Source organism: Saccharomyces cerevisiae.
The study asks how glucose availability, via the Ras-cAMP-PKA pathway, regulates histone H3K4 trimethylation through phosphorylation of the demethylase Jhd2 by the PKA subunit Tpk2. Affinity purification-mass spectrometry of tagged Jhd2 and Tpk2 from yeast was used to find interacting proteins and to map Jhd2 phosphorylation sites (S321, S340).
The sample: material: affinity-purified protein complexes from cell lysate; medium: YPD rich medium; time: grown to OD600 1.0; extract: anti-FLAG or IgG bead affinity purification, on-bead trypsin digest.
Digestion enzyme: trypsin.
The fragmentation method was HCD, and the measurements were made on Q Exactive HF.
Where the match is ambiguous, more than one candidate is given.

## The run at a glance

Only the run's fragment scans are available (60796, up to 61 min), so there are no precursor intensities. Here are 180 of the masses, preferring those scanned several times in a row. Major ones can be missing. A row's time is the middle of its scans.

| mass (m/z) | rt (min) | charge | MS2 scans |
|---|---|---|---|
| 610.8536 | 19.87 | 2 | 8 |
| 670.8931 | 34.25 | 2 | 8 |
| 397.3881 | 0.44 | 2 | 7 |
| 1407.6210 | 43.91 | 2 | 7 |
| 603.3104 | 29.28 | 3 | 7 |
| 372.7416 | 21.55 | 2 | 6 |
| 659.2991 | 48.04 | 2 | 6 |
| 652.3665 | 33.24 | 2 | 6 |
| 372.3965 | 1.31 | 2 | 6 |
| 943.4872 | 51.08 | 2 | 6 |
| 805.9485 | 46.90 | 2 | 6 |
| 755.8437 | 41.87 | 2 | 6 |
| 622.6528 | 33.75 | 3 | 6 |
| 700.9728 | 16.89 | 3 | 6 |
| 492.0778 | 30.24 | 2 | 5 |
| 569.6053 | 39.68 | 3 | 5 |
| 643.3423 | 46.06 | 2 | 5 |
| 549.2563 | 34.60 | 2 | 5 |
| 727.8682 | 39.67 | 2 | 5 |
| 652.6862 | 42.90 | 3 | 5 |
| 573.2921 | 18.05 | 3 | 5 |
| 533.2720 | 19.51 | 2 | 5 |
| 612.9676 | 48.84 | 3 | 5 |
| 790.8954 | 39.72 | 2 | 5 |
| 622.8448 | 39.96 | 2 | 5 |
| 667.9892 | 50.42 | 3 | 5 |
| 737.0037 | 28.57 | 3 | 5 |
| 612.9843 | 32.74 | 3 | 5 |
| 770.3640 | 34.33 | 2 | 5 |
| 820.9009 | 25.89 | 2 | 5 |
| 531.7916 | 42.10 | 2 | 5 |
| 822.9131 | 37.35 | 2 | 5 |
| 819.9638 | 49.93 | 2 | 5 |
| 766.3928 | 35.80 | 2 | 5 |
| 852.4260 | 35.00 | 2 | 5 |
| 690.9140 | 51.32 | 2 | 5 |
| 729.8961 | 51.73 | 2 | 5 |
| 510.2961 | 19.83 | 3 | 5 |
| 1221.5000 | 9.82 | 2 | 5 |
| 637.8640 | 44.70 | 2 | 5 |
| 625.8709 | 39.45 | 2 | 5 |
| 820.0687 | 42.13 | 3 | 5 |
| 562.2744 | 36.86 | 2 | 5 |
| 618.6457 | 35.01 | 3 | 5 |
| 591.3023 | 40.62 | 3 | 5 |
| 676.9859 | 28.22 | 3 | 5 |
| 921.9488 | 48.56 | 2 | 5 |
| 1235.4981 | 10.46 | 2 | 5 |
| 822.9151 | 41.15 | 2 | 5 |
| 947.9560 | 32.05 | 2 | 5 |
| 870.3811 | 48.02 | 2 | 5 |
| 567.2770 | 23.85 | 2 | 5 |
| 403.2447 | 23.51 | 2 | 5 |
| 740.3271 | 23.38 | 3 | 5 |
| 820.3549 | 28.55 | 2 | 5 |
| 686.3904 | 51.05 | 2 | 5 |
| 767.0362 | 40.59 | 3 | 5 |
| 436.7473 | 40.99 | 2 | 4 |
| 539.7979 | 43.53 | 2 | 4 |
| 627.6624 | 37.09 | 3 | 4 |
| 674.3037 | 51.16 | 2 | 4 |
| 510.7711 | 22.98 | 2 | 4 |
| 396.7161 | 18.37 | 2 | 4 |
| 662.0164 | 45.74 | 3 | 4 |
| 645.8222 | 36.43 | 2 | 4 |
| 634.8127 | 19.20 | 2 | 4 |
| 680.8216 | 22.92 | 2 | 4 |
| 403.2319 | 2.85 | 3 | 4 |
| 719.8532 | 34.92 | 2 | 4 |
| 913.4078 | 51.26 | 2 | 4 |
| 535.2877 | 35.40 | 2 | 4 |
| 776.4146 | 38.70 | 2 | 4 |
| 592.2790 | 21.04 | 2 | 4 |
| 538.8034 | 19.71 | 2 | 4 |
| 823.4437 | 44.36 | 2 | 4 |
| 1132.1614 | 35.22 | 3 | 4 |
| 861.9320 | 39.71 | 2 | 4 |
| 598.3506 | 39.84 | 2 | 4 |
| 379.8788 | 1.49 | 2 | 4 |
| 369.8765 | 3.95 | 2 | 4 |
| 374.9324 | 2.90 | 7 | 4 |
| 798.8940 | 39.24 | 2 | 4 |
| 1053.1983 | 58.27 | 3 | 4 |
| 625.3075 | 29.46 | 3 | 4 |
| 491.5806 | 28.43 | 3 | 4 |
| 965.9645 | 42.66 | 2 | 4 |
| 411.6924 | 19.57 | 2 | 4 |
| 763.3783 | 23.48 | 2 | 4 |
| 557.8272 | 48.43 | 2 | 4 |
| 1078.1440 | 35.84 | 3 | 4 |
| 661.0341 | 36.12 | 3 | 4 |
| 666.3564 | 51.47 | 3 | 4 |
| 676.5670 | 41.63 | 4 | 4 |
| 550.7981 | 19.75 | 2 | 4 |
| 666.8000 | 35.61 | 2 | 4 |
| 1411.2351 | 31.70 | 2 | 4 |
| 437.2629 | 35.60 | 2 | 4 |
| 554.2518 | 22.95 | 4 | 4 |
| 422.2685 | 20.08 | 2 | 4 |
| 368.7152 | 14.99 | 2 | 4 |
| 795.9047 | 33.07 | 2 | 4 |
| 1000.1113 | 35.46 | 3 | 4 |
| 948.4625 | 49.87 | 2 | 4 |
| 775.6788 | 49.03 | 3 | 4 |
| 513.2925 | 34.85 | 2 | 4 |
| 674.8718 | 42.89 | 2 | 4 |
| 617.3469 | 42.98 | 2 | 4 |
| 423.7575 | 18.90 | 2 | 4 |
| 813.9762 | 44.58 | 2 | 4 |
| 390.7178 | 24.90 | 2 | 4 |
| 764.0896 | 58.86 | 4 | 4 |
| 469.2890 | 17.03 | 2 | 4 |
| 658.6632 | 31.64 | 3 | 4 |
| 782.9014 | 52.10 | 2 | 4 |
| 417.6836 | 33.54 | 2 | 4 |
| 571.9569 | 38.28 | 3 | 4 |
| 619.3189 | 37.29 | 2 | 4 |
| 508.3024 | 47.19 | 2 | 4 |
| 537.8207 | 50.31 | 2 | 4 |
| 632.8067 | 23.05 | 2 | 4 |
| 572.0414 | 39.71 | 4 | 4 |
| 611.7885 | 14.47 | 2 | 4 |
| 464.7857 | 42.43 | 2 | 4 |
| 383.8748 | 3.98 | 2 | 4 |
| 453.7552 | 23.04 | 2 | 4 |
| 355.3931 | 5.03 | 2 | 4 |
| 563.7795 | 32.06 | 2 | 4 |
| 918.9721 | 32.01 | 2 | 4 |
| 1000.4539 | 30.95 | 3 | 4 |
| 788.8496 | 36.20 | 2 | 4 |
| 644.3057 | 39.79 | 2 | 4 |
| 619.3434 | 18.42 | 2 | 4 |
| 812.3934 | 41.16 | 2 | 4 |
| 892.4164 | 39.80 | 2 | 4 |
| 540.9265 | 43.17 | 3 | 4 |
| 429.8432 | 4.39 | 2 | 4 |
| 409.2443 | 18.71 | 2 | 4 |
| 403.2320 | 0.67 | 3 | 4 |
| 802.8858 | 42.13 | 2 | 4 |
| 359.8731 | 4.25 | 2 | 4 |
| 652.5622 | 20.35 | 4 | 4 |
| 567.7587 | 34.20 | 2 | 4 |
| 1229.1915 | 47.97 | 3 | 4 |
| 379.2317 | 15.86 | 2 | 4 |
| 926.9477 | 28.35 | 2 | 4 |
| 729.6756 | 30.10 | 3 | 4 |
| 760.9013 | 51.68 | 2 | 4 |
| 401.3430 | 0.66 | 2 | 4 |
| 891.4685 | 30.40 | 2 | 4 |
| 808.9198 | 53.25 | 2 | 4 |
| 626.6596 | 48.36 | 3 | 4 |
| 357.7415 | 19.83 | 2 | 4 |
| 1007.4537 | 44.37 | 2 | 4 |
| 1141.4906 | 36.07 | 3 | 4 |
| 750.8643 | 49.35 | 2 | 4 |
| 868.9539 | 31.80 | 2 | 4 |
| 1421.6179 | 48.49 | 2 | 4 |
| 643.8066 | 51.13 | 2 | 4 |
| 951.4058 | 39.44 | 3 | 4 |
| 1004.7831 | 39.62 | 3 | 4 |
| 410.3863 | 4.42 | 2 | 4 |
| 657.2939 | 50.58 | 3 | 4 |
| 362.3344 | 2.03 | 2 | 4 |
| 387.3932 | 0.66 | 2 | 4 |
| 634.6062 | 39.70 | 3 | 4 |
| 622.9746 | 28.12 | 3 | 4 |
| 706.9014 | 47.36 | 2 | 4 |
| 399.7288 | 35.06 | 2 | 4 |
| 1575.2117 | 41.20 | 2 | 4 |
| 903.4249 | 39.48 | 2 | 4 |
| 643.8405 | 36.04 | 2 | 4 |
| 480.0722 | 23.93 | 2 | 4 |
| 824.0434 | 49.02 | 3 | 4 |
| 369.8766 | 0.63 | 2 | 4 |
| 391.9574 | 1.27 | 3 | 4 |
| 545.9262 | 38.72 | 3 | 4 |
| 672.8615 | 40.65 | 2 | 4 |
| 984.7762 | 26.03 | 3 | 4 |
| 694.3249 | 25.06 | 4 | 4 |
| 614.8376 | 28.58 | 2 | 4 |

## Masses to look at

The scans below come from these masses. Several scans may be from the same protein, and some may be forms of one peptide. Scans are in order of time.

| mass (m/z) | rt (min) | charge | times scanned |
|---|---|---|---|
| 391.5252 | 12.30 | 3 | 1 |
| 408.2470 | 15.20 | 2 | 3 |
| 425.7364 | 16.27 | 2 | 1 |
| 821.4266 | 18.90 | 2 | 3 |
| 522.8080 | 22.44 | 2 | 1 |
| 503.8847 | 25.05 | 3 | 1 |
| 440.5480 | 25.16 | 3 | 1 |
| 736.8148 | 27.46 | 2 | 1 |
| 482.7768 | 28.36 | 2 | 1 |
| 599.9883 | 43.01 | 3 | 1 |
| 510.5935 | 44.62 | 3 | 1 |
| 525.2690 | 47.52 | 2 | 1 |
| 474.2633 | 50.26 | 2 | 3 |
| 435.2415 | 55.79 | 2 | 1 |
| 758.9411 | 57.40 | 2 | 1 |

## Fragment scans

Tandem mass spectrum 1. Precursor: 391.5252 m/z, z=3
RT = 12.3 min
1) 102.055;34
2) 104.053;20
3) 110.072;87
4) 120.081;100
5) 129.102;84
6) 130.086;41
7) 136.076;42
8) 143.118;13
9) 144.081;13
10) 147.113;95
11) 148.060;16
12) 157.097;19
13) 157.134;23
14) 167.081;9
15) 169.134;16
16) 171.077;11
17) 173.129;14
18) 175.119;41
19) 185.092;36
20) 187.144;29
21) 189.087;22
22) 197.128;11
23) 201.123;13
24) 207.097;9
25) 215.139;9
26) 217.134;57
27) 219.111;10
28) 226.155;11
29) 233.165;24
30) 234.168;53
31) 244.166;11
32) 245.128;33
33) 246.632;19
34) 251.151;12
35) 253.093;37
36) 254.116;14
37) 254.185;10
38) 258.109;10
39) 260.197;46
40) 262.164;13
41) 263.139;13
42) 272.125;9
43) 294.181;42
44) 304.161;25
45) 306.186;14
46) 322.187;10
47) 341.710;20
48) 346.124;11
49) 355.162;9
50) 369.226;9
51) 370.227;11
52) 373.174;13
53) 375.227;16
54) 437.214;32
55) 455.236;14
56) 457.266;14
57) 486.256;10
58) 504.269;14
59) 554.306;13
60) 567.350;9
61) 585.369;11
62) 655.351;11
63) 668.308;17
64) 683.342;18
Labelled peaks:
  147.113 y1+ +K
  260.197 y2+ +L
  375.227 y3+ +D
  504.269 y4+ +E
  322.187 b3+ +AIH
  437.214 b4+ +D
  219.111 b4++
  129.102 y1-H2O+
  130.086 y1-NH3+
  486.256 y4-H2O+
  157.134 a2+
  346.124 internal-TED
  102.055 E immonium
  104.053 M immonium
  110.072 H immonium
Candidate: AIHDMTEDLK
ID confidence: 0.99

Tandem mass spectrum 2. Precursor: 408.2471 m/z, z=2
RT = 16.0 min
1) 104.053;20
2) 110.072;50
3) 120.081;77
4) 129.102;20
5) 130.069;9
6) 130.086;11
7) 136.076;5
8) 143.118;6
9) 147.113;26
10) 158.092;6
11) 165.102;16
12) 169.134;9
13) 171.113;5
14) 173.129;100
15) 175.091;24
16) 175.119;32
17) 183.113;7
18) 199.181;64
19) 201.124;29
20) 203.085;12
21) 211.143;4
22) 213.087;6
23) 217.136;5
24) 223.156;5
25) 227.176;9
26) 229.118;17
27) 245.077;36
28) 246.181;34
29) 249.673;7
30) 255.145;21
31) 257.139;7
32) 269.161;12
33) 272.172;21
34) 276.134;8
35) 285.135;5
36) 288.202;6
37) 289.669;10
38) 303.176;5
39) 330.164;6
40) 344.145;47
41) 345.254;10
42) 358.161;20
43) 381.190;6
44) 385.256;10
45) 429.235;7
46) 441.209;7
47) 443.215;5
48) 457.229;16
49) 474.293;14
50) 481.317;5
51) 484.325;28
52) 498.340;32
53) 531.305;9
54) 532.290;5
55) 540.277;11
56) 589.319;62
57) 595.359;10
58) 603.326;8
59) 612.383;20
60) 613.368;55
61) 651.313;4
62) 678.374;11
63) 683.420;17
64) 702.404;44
Labelled peaks:
  147.113 y1+ +K
  246.181 y2+ +V
  474.293 y4+ +EV
  589.319 y5+ +D
  702.404 y6+ +L
  227.176 b2+ +LL
  129.102 y1-H2O+
  130.086 y1-NH3+
  199.181 a2+
  344.145 internal-DEV
  358.161 internal-LDE
  443.215 internal-DEVV
  457.229 internal-LDEV
Candidate: LLDEVVK
ID confidence: 0.99

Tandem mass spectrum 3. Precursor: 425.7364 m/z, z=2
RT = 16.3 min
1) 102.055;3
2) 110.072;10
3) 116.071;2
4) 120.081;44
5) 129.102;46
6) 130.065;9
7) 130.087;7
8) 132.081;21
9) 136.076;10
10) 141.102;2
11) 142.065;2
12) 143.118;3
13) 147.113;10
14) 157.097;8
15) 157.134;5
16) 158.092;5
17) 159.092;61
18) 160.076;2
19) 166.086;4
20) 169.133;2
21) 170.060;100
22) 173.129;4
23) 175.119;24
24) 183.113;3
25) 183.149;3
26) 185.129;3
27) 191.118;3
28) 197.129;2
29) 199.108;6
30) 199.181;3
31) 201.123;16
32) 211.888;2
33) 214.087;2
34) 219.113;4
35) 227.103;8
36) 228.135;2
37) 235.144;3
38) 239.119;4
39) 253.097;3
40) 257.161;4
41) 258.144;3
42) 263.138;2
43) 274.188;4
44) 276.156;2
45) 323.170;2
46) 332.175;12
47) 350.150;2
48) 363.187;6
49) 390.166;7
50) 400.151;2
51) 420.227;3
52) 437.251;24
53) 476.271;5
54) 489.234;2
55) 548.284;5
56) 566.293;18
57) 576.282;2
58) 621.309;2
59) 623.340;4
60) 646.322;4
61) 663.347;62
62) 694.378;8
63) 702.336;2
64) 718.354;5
Labelled peaks:
  147.113 y1+ +K
  276.156 y2+ +E
  363.187 y3+ +S
  476.271 y4+ +L
  623.340 y5+ +F
  694.378 y6+ +A
  157.097 b2+ +GV
  228.135 b3+ +A
  130.087 y1-NH3+
  258.144 y2-H2O+
  129.102 a2+
  102.055 E immonium
  120.081 F immonium
Candidate: GVAFLSEK
ID confidence: 0.90

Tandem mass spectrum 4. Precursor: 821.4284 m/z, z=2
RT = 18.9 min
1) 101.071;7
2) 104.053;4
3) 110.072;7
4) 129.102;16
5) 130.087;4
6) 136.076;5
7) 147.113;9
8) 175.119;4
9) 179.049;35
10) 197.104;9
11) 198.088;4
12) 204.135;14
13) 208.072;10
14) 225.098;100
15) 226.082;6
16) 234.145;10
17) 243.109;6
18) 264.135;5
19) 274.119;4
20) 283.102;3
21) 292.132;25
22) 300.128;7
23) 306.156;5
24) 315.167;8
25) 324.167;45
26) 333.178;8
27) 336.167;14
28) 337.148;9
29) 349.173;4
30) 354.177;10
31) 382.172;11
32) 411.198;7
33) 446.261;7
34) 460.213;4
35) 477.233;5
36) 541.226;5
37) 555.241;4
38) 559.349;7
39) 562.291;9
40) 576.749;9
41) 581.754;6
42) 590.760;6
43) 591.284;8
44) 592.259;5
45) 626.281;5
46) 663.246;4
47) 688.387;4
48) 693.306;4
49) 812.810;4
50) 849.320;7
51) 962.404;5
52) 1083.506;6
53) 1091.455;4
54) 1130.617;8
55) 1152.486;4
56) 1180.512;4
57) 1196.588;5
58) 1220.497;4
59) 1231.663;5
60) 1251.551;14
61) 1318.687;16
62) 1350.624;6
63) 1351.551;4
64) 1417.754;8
Labelled peaks:
  147.113 y1+ +K
  204.135 y2+ +G
  333.178 y3+ +E
  446.261 y4+ +L
  559.349 y5+ +L
  688.387 y6+ +E
  1231.663 y13+
  1318.687 y14+ +S
  1417.754 y15+ +V
  225.098 b2+ +SH
  324.167 b3+ +V
  411.198 b4+ +S
  1083.506 b12+
  1196.588 b13+ +L
  129.102 y1-H2O+
  130.087 y1-NH3+
  315.167 y3-H2O+
  306.156 b3-H2O+
  197.104 a2+
  243.109 internal-GGGA
  110.072 H immonium
Candidate: SHVSTGGGASLELLEGK
ID confidence: 0.99

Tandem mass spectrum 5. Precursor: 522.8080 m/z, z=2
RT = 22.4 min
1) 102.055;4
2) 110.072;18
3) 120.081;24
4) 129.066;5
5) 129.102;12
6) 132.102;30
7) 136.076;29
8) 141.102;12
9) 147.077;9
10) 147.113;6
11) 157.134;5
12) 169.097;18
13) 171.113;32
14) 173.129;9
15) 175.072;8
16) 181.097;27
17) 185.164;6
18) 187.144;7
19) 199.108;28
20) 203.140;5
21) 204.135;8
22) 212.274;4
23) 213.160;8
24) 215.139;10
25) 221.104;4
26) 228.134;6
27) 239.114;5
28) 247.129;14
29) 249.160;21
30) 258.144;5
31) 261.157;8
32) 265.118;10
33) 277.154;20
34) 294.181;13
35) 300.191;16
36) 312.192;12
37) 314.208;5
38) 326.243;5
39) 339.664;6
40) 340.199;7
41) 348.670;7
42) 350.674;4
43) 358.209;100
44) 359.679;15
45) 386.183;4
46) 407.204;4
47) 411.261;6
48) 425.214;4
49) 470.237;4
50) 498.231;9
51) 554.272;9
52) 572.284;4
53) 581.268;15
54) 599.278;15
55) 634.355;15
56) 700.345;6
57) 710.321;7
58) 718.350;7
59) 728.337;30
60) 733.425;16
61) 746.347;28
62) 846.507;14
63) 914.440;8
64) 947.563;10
Labelled peaks:
  147.113 y1+ +K
  204.135 y2+ +G
  261.157 y3+ +G
  358.209 y4+ +P
  634.355 y6+ +LY
  733.425 y7+ +V
  846.507 y8+ +I
  947.563 y9+ +T
  199.108 b2+ +PT
  312.192 b3+ +I
  411.261 b4+ +V
  129.102 y1-H2O+
  340.199 y4-H2O+
  181.097 b2-H2O+
  294.181 b3-H2O+
  171.113 a2+
  314.208 internal-TIV
  326.243 internal-IVL
  136.076 Y immonium
Candidate: PTIVLYPGGK
ID confidence: 0.99

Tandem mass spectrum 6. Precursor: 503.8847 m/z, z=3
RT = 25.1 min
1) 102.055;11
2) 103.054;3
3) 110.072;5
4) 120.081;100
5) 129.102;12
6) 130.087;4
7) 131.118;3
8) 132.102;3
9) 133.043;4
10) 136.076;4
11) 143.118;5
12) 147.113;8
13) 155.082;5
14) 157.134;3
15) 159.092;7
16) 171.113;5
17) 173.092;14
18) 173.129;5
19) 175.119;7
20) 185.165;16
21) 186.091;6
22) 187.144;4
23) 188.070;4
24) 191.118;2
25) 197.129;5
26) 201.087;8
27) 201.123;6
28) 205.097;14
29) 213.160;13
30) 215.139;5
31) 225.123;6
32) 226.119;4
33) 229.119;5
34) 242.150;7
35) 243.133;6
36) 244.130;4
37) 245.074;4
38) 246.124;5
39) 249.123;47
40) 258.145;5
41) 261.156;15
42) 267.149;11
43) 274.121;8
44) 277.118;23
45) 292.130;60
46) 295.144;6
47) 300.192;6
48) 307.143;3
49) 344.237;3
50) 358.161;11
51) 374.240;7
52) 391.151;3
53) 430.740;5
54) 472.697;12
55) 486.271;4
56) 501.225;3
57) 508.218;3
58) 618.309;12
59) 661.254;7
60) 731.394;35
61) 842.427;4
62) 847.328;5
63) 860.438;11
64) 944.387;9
Labelled peaks:
  147.113 y1+ +K
  307.143 y2+ +C(cam)
  501.225 y4+ +GH
  661.254 y5+ +C(cam)
  847.328 y6+ +W
  944.387 y7+ +P
  472.697 y7++
  508.218 y8++ +A
  201.087 b2+ +AE
  129.102 y1-H2O+
  130.087 y1-NH3+
  173.092 a2+
  102.055 E immonium
  110.072 H immonium
  120.081 F immonium
  133.043 C(cam) immonium
  159.092 W immonium
Candidate: AEFFAPWC(cam)GHC(cam)K
ID confidence: 0.98

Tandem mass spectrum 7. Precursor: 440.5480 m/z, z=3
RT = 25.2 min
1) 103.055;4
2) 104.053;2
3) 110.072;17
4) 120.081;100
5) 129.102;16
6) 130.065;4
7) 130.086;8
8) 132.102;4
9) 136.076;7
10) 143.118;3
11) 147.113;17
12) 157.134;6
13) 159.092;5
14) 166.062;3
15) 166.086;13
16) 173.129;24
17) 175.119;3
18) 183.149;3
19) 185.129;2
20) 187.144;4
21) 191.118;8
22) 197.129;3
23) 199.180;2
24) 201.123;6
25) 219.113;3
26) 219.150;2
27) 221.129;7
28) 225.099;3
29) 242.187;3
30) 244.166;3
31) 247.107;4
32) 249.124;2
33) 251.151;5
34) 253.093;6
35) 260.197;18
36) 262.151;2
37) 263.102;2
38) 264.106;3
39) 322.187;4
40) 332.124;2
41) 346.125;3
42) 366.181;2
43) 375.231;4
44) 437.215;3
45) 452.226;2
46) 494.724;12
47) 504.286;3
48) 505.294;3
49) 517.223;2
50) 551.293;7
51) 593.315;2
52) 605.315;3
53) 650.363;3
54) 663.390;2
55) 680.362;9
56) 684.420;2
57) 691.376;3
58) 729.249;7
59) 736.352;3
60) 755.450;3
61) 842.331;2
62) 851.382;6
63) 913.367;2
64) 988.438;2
Labelled peaks:
  147.113 y1+ +K
  260.197 y2+ +L
  605.315 y5+ +TED
  736.352 y6+ +M
  851.382 y7+ +D
  988.438 y8+ +H
  494.724 y8++
  219.113 b2+ +FA
  129.102 y1-H2O+
  130.086 y1-NH3+
  242.187 y2-H2O+
  191.118 a2+
  157.134 internal-AI-CO
  185.129 internal-AI
  225.099 internal-HD-CO
  251.151 internal-IH
  253.093 internal-HD
  322.187 internal-AIH
  346.125 internal-TED
  437.215 internal-AIHD
  104.053 M immonium
  110.072 H immonium
  120.081 F immonium
Candidate: FAIHDMTEDLK
ID confidence: 0.99

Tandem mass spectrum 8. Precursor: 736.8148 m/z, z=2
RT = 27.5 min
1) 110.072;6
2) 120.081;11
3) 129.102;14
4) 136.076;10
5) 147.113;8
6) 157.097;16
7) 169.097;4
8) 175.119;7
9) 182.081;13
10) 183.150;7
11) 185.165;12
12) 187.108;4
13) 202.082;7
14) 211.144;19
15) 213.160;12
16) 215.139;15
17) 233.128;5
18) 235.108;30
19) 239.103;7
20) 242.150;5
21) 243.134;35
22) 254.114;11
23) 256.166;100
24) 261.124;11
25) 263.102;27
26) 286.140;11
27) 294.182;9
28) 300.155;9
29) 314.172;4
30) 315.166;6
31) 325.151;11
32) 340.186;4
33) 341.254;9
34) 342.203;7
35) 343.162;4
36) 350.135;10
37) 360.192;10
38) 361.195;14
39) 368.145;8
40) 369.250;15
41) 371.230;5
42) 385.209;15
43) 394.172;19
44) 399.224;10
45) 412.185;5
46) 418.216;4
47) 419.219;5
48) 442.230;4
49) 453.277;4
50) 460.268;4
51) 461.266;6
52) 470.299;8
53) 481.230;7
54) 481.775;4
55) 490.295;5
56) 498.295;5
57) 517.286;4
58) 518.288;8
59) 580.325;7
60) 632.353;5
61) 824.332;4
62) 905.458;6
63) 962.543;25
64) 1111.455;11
Labelled peaks:
  147.113 y1+ +K
  294.182 y2+ +F
  1111.455 y10+
  263.102 b2+ +DF
  129.102 y1-H2O+
  235.108 a2+
  120.081 F immonium
Candidate: DFVSAENADDDFK
ID confidence: 0.75

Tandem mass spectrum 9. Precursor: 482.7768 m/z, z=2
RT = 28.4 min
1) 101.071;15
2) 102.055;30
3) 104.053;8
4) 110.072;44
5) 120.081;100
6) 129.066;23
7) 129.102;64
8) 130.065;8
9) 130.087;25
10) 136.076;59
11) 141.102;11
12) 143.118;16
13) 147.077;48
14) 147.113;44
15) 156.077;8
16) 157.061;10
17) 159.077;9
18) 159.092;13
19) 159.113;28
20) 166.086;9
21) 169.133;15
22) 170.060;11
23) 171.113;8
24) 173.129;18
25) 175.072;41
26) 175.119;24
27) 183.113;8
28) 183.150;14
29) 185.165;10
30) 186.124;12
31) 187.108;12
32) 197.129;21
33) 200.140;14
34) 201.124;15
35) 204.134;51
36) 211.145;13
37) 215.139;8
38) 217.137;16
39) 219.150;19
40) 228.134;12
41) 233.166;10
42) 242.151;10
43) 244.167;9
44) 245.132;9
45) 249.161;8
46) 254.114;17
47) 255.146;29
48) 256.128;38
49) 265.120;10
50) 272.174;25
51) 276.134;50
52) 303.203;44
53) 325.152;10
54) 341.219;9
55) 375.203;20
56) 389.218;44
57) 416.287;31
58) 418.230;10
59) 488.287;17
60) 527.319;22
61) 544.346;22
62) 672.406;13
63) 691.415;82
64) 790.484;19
Labelled peaks:
  147.113 y1+ +K
  204.134 y2+ +G
  303.203 y3+ +V
  416.287 y4+ +L
  544.346 y5+ +Q
  691.415 y6+ +F
  790.484 y7+ +V
  175.072 b2+ +SS
  129.102 y1-H2O+
  130.087 y1-NH3+
  186.124 y2-H2O+
  187.108 y2-NH3+
  527.319 y5-NH3+
  157.061 b2-H2O+
  256.128 b3-H2O+
  147.077 a2+
  341.219 internal-QLV
  375.203 internal-VFQ
  389.218 internal-FQL
  488.287 internal-VFQL
  101.071 Q immonium
  120.081 F immonium
Candidate: SSVFQLVGK
ID confidence: 0.99

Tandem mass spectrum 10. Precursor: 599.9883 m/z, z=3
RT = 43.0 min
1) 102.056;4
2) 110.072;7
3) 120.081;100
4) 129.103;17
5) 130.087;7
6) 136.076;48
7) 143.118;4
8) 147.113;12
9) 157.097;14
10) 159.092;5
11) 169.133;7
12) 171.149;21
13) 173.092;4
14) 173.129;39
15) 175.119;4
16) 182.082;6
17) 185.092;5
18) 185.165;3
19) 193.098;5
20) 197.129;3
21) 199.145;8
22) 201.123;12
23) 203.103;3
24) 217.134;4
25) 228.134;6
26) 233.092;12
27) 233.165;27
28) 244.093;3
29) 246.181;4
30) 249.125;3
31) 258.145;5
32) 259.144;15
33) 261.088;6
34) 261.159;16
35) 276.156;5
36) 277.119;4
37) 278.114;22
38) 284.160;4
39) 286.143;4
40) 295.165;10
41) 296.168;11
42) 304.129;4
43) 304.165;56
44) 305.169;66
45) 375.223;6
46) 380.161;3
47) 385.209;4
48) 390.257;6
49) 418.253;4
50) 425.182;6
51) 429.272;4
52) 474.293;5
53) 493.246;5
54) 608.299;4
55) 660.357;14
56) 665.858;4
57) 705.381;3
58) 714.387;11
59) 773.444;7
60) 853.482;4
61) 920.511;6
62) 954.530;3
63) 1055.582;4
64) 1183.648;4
Labelled peaks:
  175.119 y1+ +R
  853.482 y7+
  954.530 y8+ +T
  1055.582 y9+ +T
  1183.648 y11+ +GA
  665.858 y12++ +F
  714.387 y13++ +P
  199.145 b2+ +VV
  705.381 y13-H2O++
  171.149 a2+
  110.072 H immonium
  120.081 F immonium
Candidate: VVGDPFGATTHTDLVLR
ID confidence: 0.85

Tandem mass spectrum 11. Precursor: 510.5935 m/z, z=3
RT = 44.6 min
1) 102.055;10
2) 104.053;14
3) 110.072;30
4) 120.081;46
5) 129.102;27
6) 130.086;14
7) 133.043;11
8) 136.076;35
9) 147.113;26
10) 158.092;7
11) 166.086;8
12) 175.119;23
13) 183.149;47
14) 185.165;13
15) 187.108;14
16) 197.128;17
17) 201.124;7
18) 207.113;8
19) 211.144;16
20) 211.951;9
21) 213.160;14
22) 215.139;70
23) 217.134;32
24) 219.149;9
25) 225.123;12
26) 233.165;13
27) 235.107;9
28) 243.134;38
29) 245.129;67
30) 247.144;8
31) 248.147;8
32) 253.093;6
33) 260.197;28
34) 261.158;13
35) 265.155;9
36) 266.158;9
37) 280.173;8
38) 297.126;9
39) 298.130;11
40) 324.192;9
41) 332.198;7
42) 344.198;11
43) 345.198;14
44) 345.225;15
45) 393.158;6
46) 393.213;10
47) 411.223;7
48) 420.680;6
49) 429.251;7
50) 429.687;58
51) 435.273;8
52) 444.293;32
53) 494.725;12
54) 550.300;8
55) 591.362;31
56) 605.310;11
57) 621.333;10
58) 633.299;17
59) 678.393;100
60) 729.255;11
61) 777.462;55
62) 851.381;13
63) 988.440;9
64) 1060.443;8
Against scan 7, this peptide measures about 210.14 Da heavier. Recurring here: that scan's y1+, y2+, y5+, y7+, y8+ and y8++. Shifted by that mass: that scan's b2+ to 429.251 (b4+ here).
Labelled peaks:
  147.113 y1+ +K
  260.197 y2+ +L
  605.310 y5+ +TED
  851.381 y7+ +DM
  988.440 y8+ +H
  494.725 y8++
  211.144 b2+ +PL
  429.251 b4+ +FA
  129.102 y1-H2O+
  130.086 y1-NH3+
  183.149 a2+
  332.198 internal-LFA
  102.055 E immonium
  104.053 M immonium
  110.072 H immonium
  120.081 F immonium
Candidate: PLFAIHDMTEDLK
ID confidence: 0.95

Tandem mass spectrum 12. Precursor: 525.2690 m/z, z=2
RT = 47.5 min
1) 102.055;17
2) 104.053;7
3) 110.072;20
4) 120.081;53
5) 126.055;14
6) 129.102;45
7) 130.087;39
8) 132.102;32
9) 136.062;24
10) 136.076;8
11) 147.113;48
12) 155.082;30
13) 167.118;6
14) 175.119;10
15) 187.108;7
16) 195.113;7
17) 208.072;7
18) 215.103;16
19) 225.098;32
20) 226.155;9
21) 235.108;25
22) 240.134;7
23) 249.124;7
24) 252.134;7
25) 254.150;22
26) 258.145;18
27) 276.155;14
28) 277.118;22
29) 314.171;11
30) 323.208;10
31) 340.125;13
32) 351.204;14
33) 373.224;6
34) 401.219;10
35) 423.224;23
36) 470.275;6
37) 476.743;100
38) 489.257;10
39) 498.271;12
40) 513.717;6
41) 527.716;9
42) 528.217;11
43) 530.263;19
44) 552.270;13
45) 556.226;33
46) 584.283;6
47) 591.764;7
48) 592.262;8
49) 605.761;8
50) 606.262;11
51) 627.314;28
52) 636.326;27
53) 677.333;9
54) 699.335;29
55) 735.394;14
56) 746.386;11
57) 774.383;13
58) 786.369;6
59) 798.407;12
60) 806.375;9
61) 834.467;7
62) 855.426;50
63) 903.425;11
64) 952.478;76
Labelled peaks:
  147.113 y1+ +K
  276.155 y2+ +E
  423.224 y3+ +F
  552.270 y4+ +E
  699.335 y5+ +F
  798.407 y6+ +V
  855.426 y7+ +G
  952.478 y8+ +P
  476.743 y8++
  195.113 b2+ +PP
  252.134 b3+ +G
  351.204 b4+ +V
  498.271 b5+ +F
  627.314 b6+ +E
  774.383 b7+ +F
  903.425 b8+ +E
  129.102 y1-H2O+
  130.087 y1-NH3+
  258.145 y2-H2O+
  167.118 a2+
  323.208 a4+
  470.275 a5+
  746.386 a7+
  155.082 internal-PG
  249.124 internal-FE-CO
  254.150 internal-PGV
  277.118 internal-FE
  401.219 internal-PGVF
  530.263 internal-PGVFE
  677.333 internal-PGVFEF
  102.055 E immonium
  120.081 F immonium
Candidate: PPGVFEFEK
ID confidence: 0.99

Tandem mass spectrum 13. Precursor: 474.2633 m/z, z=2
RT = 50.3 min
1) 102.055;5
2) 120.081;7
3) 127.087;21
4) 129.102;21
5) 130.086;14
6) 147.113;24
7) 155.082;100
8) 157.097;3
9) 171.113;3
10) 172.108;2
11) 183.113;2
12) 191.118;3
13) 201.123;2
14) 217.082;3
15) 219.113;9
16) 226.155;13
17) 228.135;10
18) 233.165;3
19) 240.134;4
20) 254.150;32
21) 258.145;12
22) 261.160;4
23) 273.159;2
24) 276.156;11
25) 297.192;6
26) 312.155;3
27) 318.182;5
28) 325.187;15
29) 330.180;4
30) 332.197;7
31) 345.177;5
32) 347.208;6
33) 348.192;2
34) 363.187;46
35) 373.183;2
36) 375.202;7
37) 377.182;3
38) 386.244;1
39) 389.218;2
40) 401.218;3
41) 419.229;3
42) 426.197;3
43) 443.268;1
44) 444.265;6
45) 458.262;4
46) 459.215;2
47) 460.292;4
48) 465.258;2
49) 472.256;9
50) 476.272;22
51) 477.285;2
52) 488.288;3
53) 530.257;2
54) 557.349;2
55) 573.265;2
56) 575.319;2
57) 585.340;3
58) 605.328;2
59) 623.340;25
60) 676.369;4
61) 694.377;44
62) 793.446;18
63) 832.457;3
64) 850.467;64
Against scan 3, the neutral mass is about 97.05 Da heavier. Recurring here: that scan's y1+, y2+, y3+, y4+, y5+ and y6+. Moved by the same mass: that scan's b2+ to 254.150 (b3+ here), b3+ to 325.187 (b4+ here).
Labelled peaks:
  147.113 y1+ +K
  276.156 y2+ +E
  363.187 y3+ +S
  476.272 y4+ +L
  623.340 y5+ +F
  694.377 y6+ +A
  793.446 y7+ +V
  850.467 y8+ +G
  155.082 b2+ +PG
  254.150 b3+ +V
  325.187 b4+ +A
  472.256 b5+ +F
  585.340 b6+ +L
  129.102 y1-H2O+
  130.086 y1-NH3+
  258.145 y2-H2O+
  345.177 y3-H2O+
  458.262 y4-H2O+
  605.328 y5-H2O+
  676.369 y6-H2O+
  832.457 y8-H2O+
  127.087 a2+
  226.155 a3+
  297.192 a4+
  557.349 a6+
  465.258 precursor-H2O++
  157.097 internal-GV
  171.113 internal-VA
  183.113 internal-LS-H2O
  191.118 internal-AF-CO
  201.123 internal-LS
  217.082 internal-SE
  219.113 internal-AF
  228.135 internal-GVA
  233.165 internal-FL-CO
  261.160 internal-FL
  318.182 internal-VAF
  330.180 internal-FLS-H2O
  332.197 internal-AFL
  348.192 internal-FLS
  375.202 internal-GVAF
  419.229 internal-AFLS
  102.055 E immonium
  120.081 F immonium
Candidate: PGVAFLSEK
ID confidence: 0.99

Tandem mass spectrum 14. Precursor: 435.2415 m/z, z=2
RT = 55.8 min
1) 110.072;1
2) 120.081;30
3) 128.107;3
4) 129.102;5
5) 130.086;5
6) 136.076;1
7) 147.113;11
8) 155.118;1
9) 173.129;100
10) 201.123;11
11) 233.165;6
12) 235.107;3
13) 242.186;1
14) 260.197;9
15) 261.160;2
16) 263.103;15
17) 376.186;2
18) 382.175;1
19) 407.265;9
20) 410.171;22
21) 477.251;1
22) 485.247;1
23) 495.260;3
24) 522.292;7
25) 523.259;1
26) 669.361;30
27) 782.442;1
Labelled peaks:
  147.113 y1+ +K
  260.197 y2+ +I
  407.265 y3+ +F
  522.292 y4+ +D
  669.361 y5+ +F
  782.442 y6+ +L
  201.123 b2+ +SL
  129.102 y1-H2O+
  130.086 y1-NH3+
  242.186 y2-H2O+
  173.129 a2+
  233.165 internal-LF-CO
  235.107 internal-FD-CO
  261.160 internal-LF
  263.103 internal-FD
  376.186 internal-LFD
  410.171 internal-FDF
  523.259 internal-LFDF
  120.081 F immonium
Candidate: SLFDFIK
ID confidence: 0.99

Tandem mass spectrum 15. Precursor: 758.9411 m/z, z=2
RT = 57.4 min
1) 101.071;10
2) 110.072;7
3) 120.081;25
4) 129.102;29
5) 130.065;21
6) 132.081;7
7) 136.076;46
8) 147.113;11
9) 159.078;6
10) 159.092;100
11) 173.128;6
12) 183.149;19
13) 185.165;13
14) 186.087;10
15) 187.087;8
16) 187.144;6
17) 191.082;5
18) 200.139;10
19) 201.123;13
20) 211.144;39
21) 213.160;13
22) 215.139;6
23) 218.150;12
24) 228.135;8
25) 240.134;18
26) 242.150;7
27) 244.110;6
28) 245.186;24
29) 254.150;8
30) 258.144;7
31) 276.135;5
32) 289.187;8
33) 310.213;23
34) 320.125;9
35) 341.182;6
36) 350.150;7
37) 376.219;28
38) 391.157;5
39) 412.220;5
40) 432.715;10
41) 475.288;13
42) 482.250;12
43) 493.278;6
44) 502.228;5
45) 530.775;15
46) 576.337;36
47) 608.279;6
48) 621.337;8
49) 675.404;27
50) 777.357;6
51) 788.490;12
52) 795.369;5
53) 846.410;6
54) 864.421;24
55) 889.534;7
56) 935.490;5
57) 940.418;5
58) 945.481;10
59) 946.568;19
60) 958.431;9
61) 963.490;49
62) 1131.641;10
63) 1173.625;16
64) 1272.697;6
Labelled peaks:
  245.186 y2+ +LL
  493.278 b4+
  621.337 b5+ +Q
  864.421 b7+ +NE
  432.715 b7++
  963.490 b8+ +V
  482.250 b8++
  530.775 b9++ +P
  1173.625 b10+ +L
  1272.697 b11+ +V
  846.410 b7-H2O+
  945.481 b8-H2O+
  215.139 a2+
  935.490 a8+
  310.213 internal-VPL
  101.071 Q immonium
  110.072 H immonium
Candidate: ELIHQNEVPLVLL
ID confidence: 0.99

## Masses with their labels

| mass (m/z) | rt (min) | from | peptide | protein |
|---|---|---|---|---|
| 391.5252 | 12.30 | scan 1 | AIHDMTEDLK | PDI1 |
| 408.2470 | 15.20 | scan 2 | LLDEVVK | PGK1 |
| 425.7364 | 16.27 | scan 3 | GVAFLSEK | PGK1 |
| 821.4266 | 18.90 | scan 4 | SHVSTGGGASLELLEGK | PGK1 |
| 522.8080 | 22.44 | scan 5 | PTIVLYPGGK | PDI1 |
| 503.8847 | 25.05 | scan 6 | AEFFAPWC(cam)GHC(cam)K | PDI1 |
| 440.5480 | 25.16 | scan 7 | FAIHDMTEDLK | PDI1 |
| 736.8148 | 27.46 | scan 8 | DFVSAENADDDFK (uncertain) | PDI1, if the peptide is right |
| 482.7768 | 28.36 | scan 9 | SSVFQLVGK | PDI1 |
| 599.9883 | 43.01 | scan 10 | VVGDPFGATTHTDLVLR | DPH5 |
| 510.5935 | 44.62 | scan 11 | PLFAIHDMTEDLK | PDI1 |
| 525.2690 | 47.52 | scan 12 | PPGVFEFEK | PGK1 |
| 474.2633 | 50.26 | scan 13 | PGVAFLSEK | PGK1 |
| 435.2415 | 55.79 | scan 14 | SLFDFIK | PDI1 |
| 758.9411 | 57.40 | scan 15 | ELIHQNEVPLVLL | YHB1 |

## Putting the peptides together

- Scans 1, 5, 6, 7, 9, 11 and 14: 7 peptides of Protein disulfide-isomerase (PDI1, P17967). These scans cover residues 54-65, 312-324, 376-384, 451-460 and 475-481 of its 522 residues. Scan 8 may belong here too.
- Scans 2, 3, 4, 12 and 13: 5 peptides of Phosphoglycerate kinase (PGK1, P00560). These scans cover residues 337-345, 353-359, 388-404 and 407-415 of its 416 residues.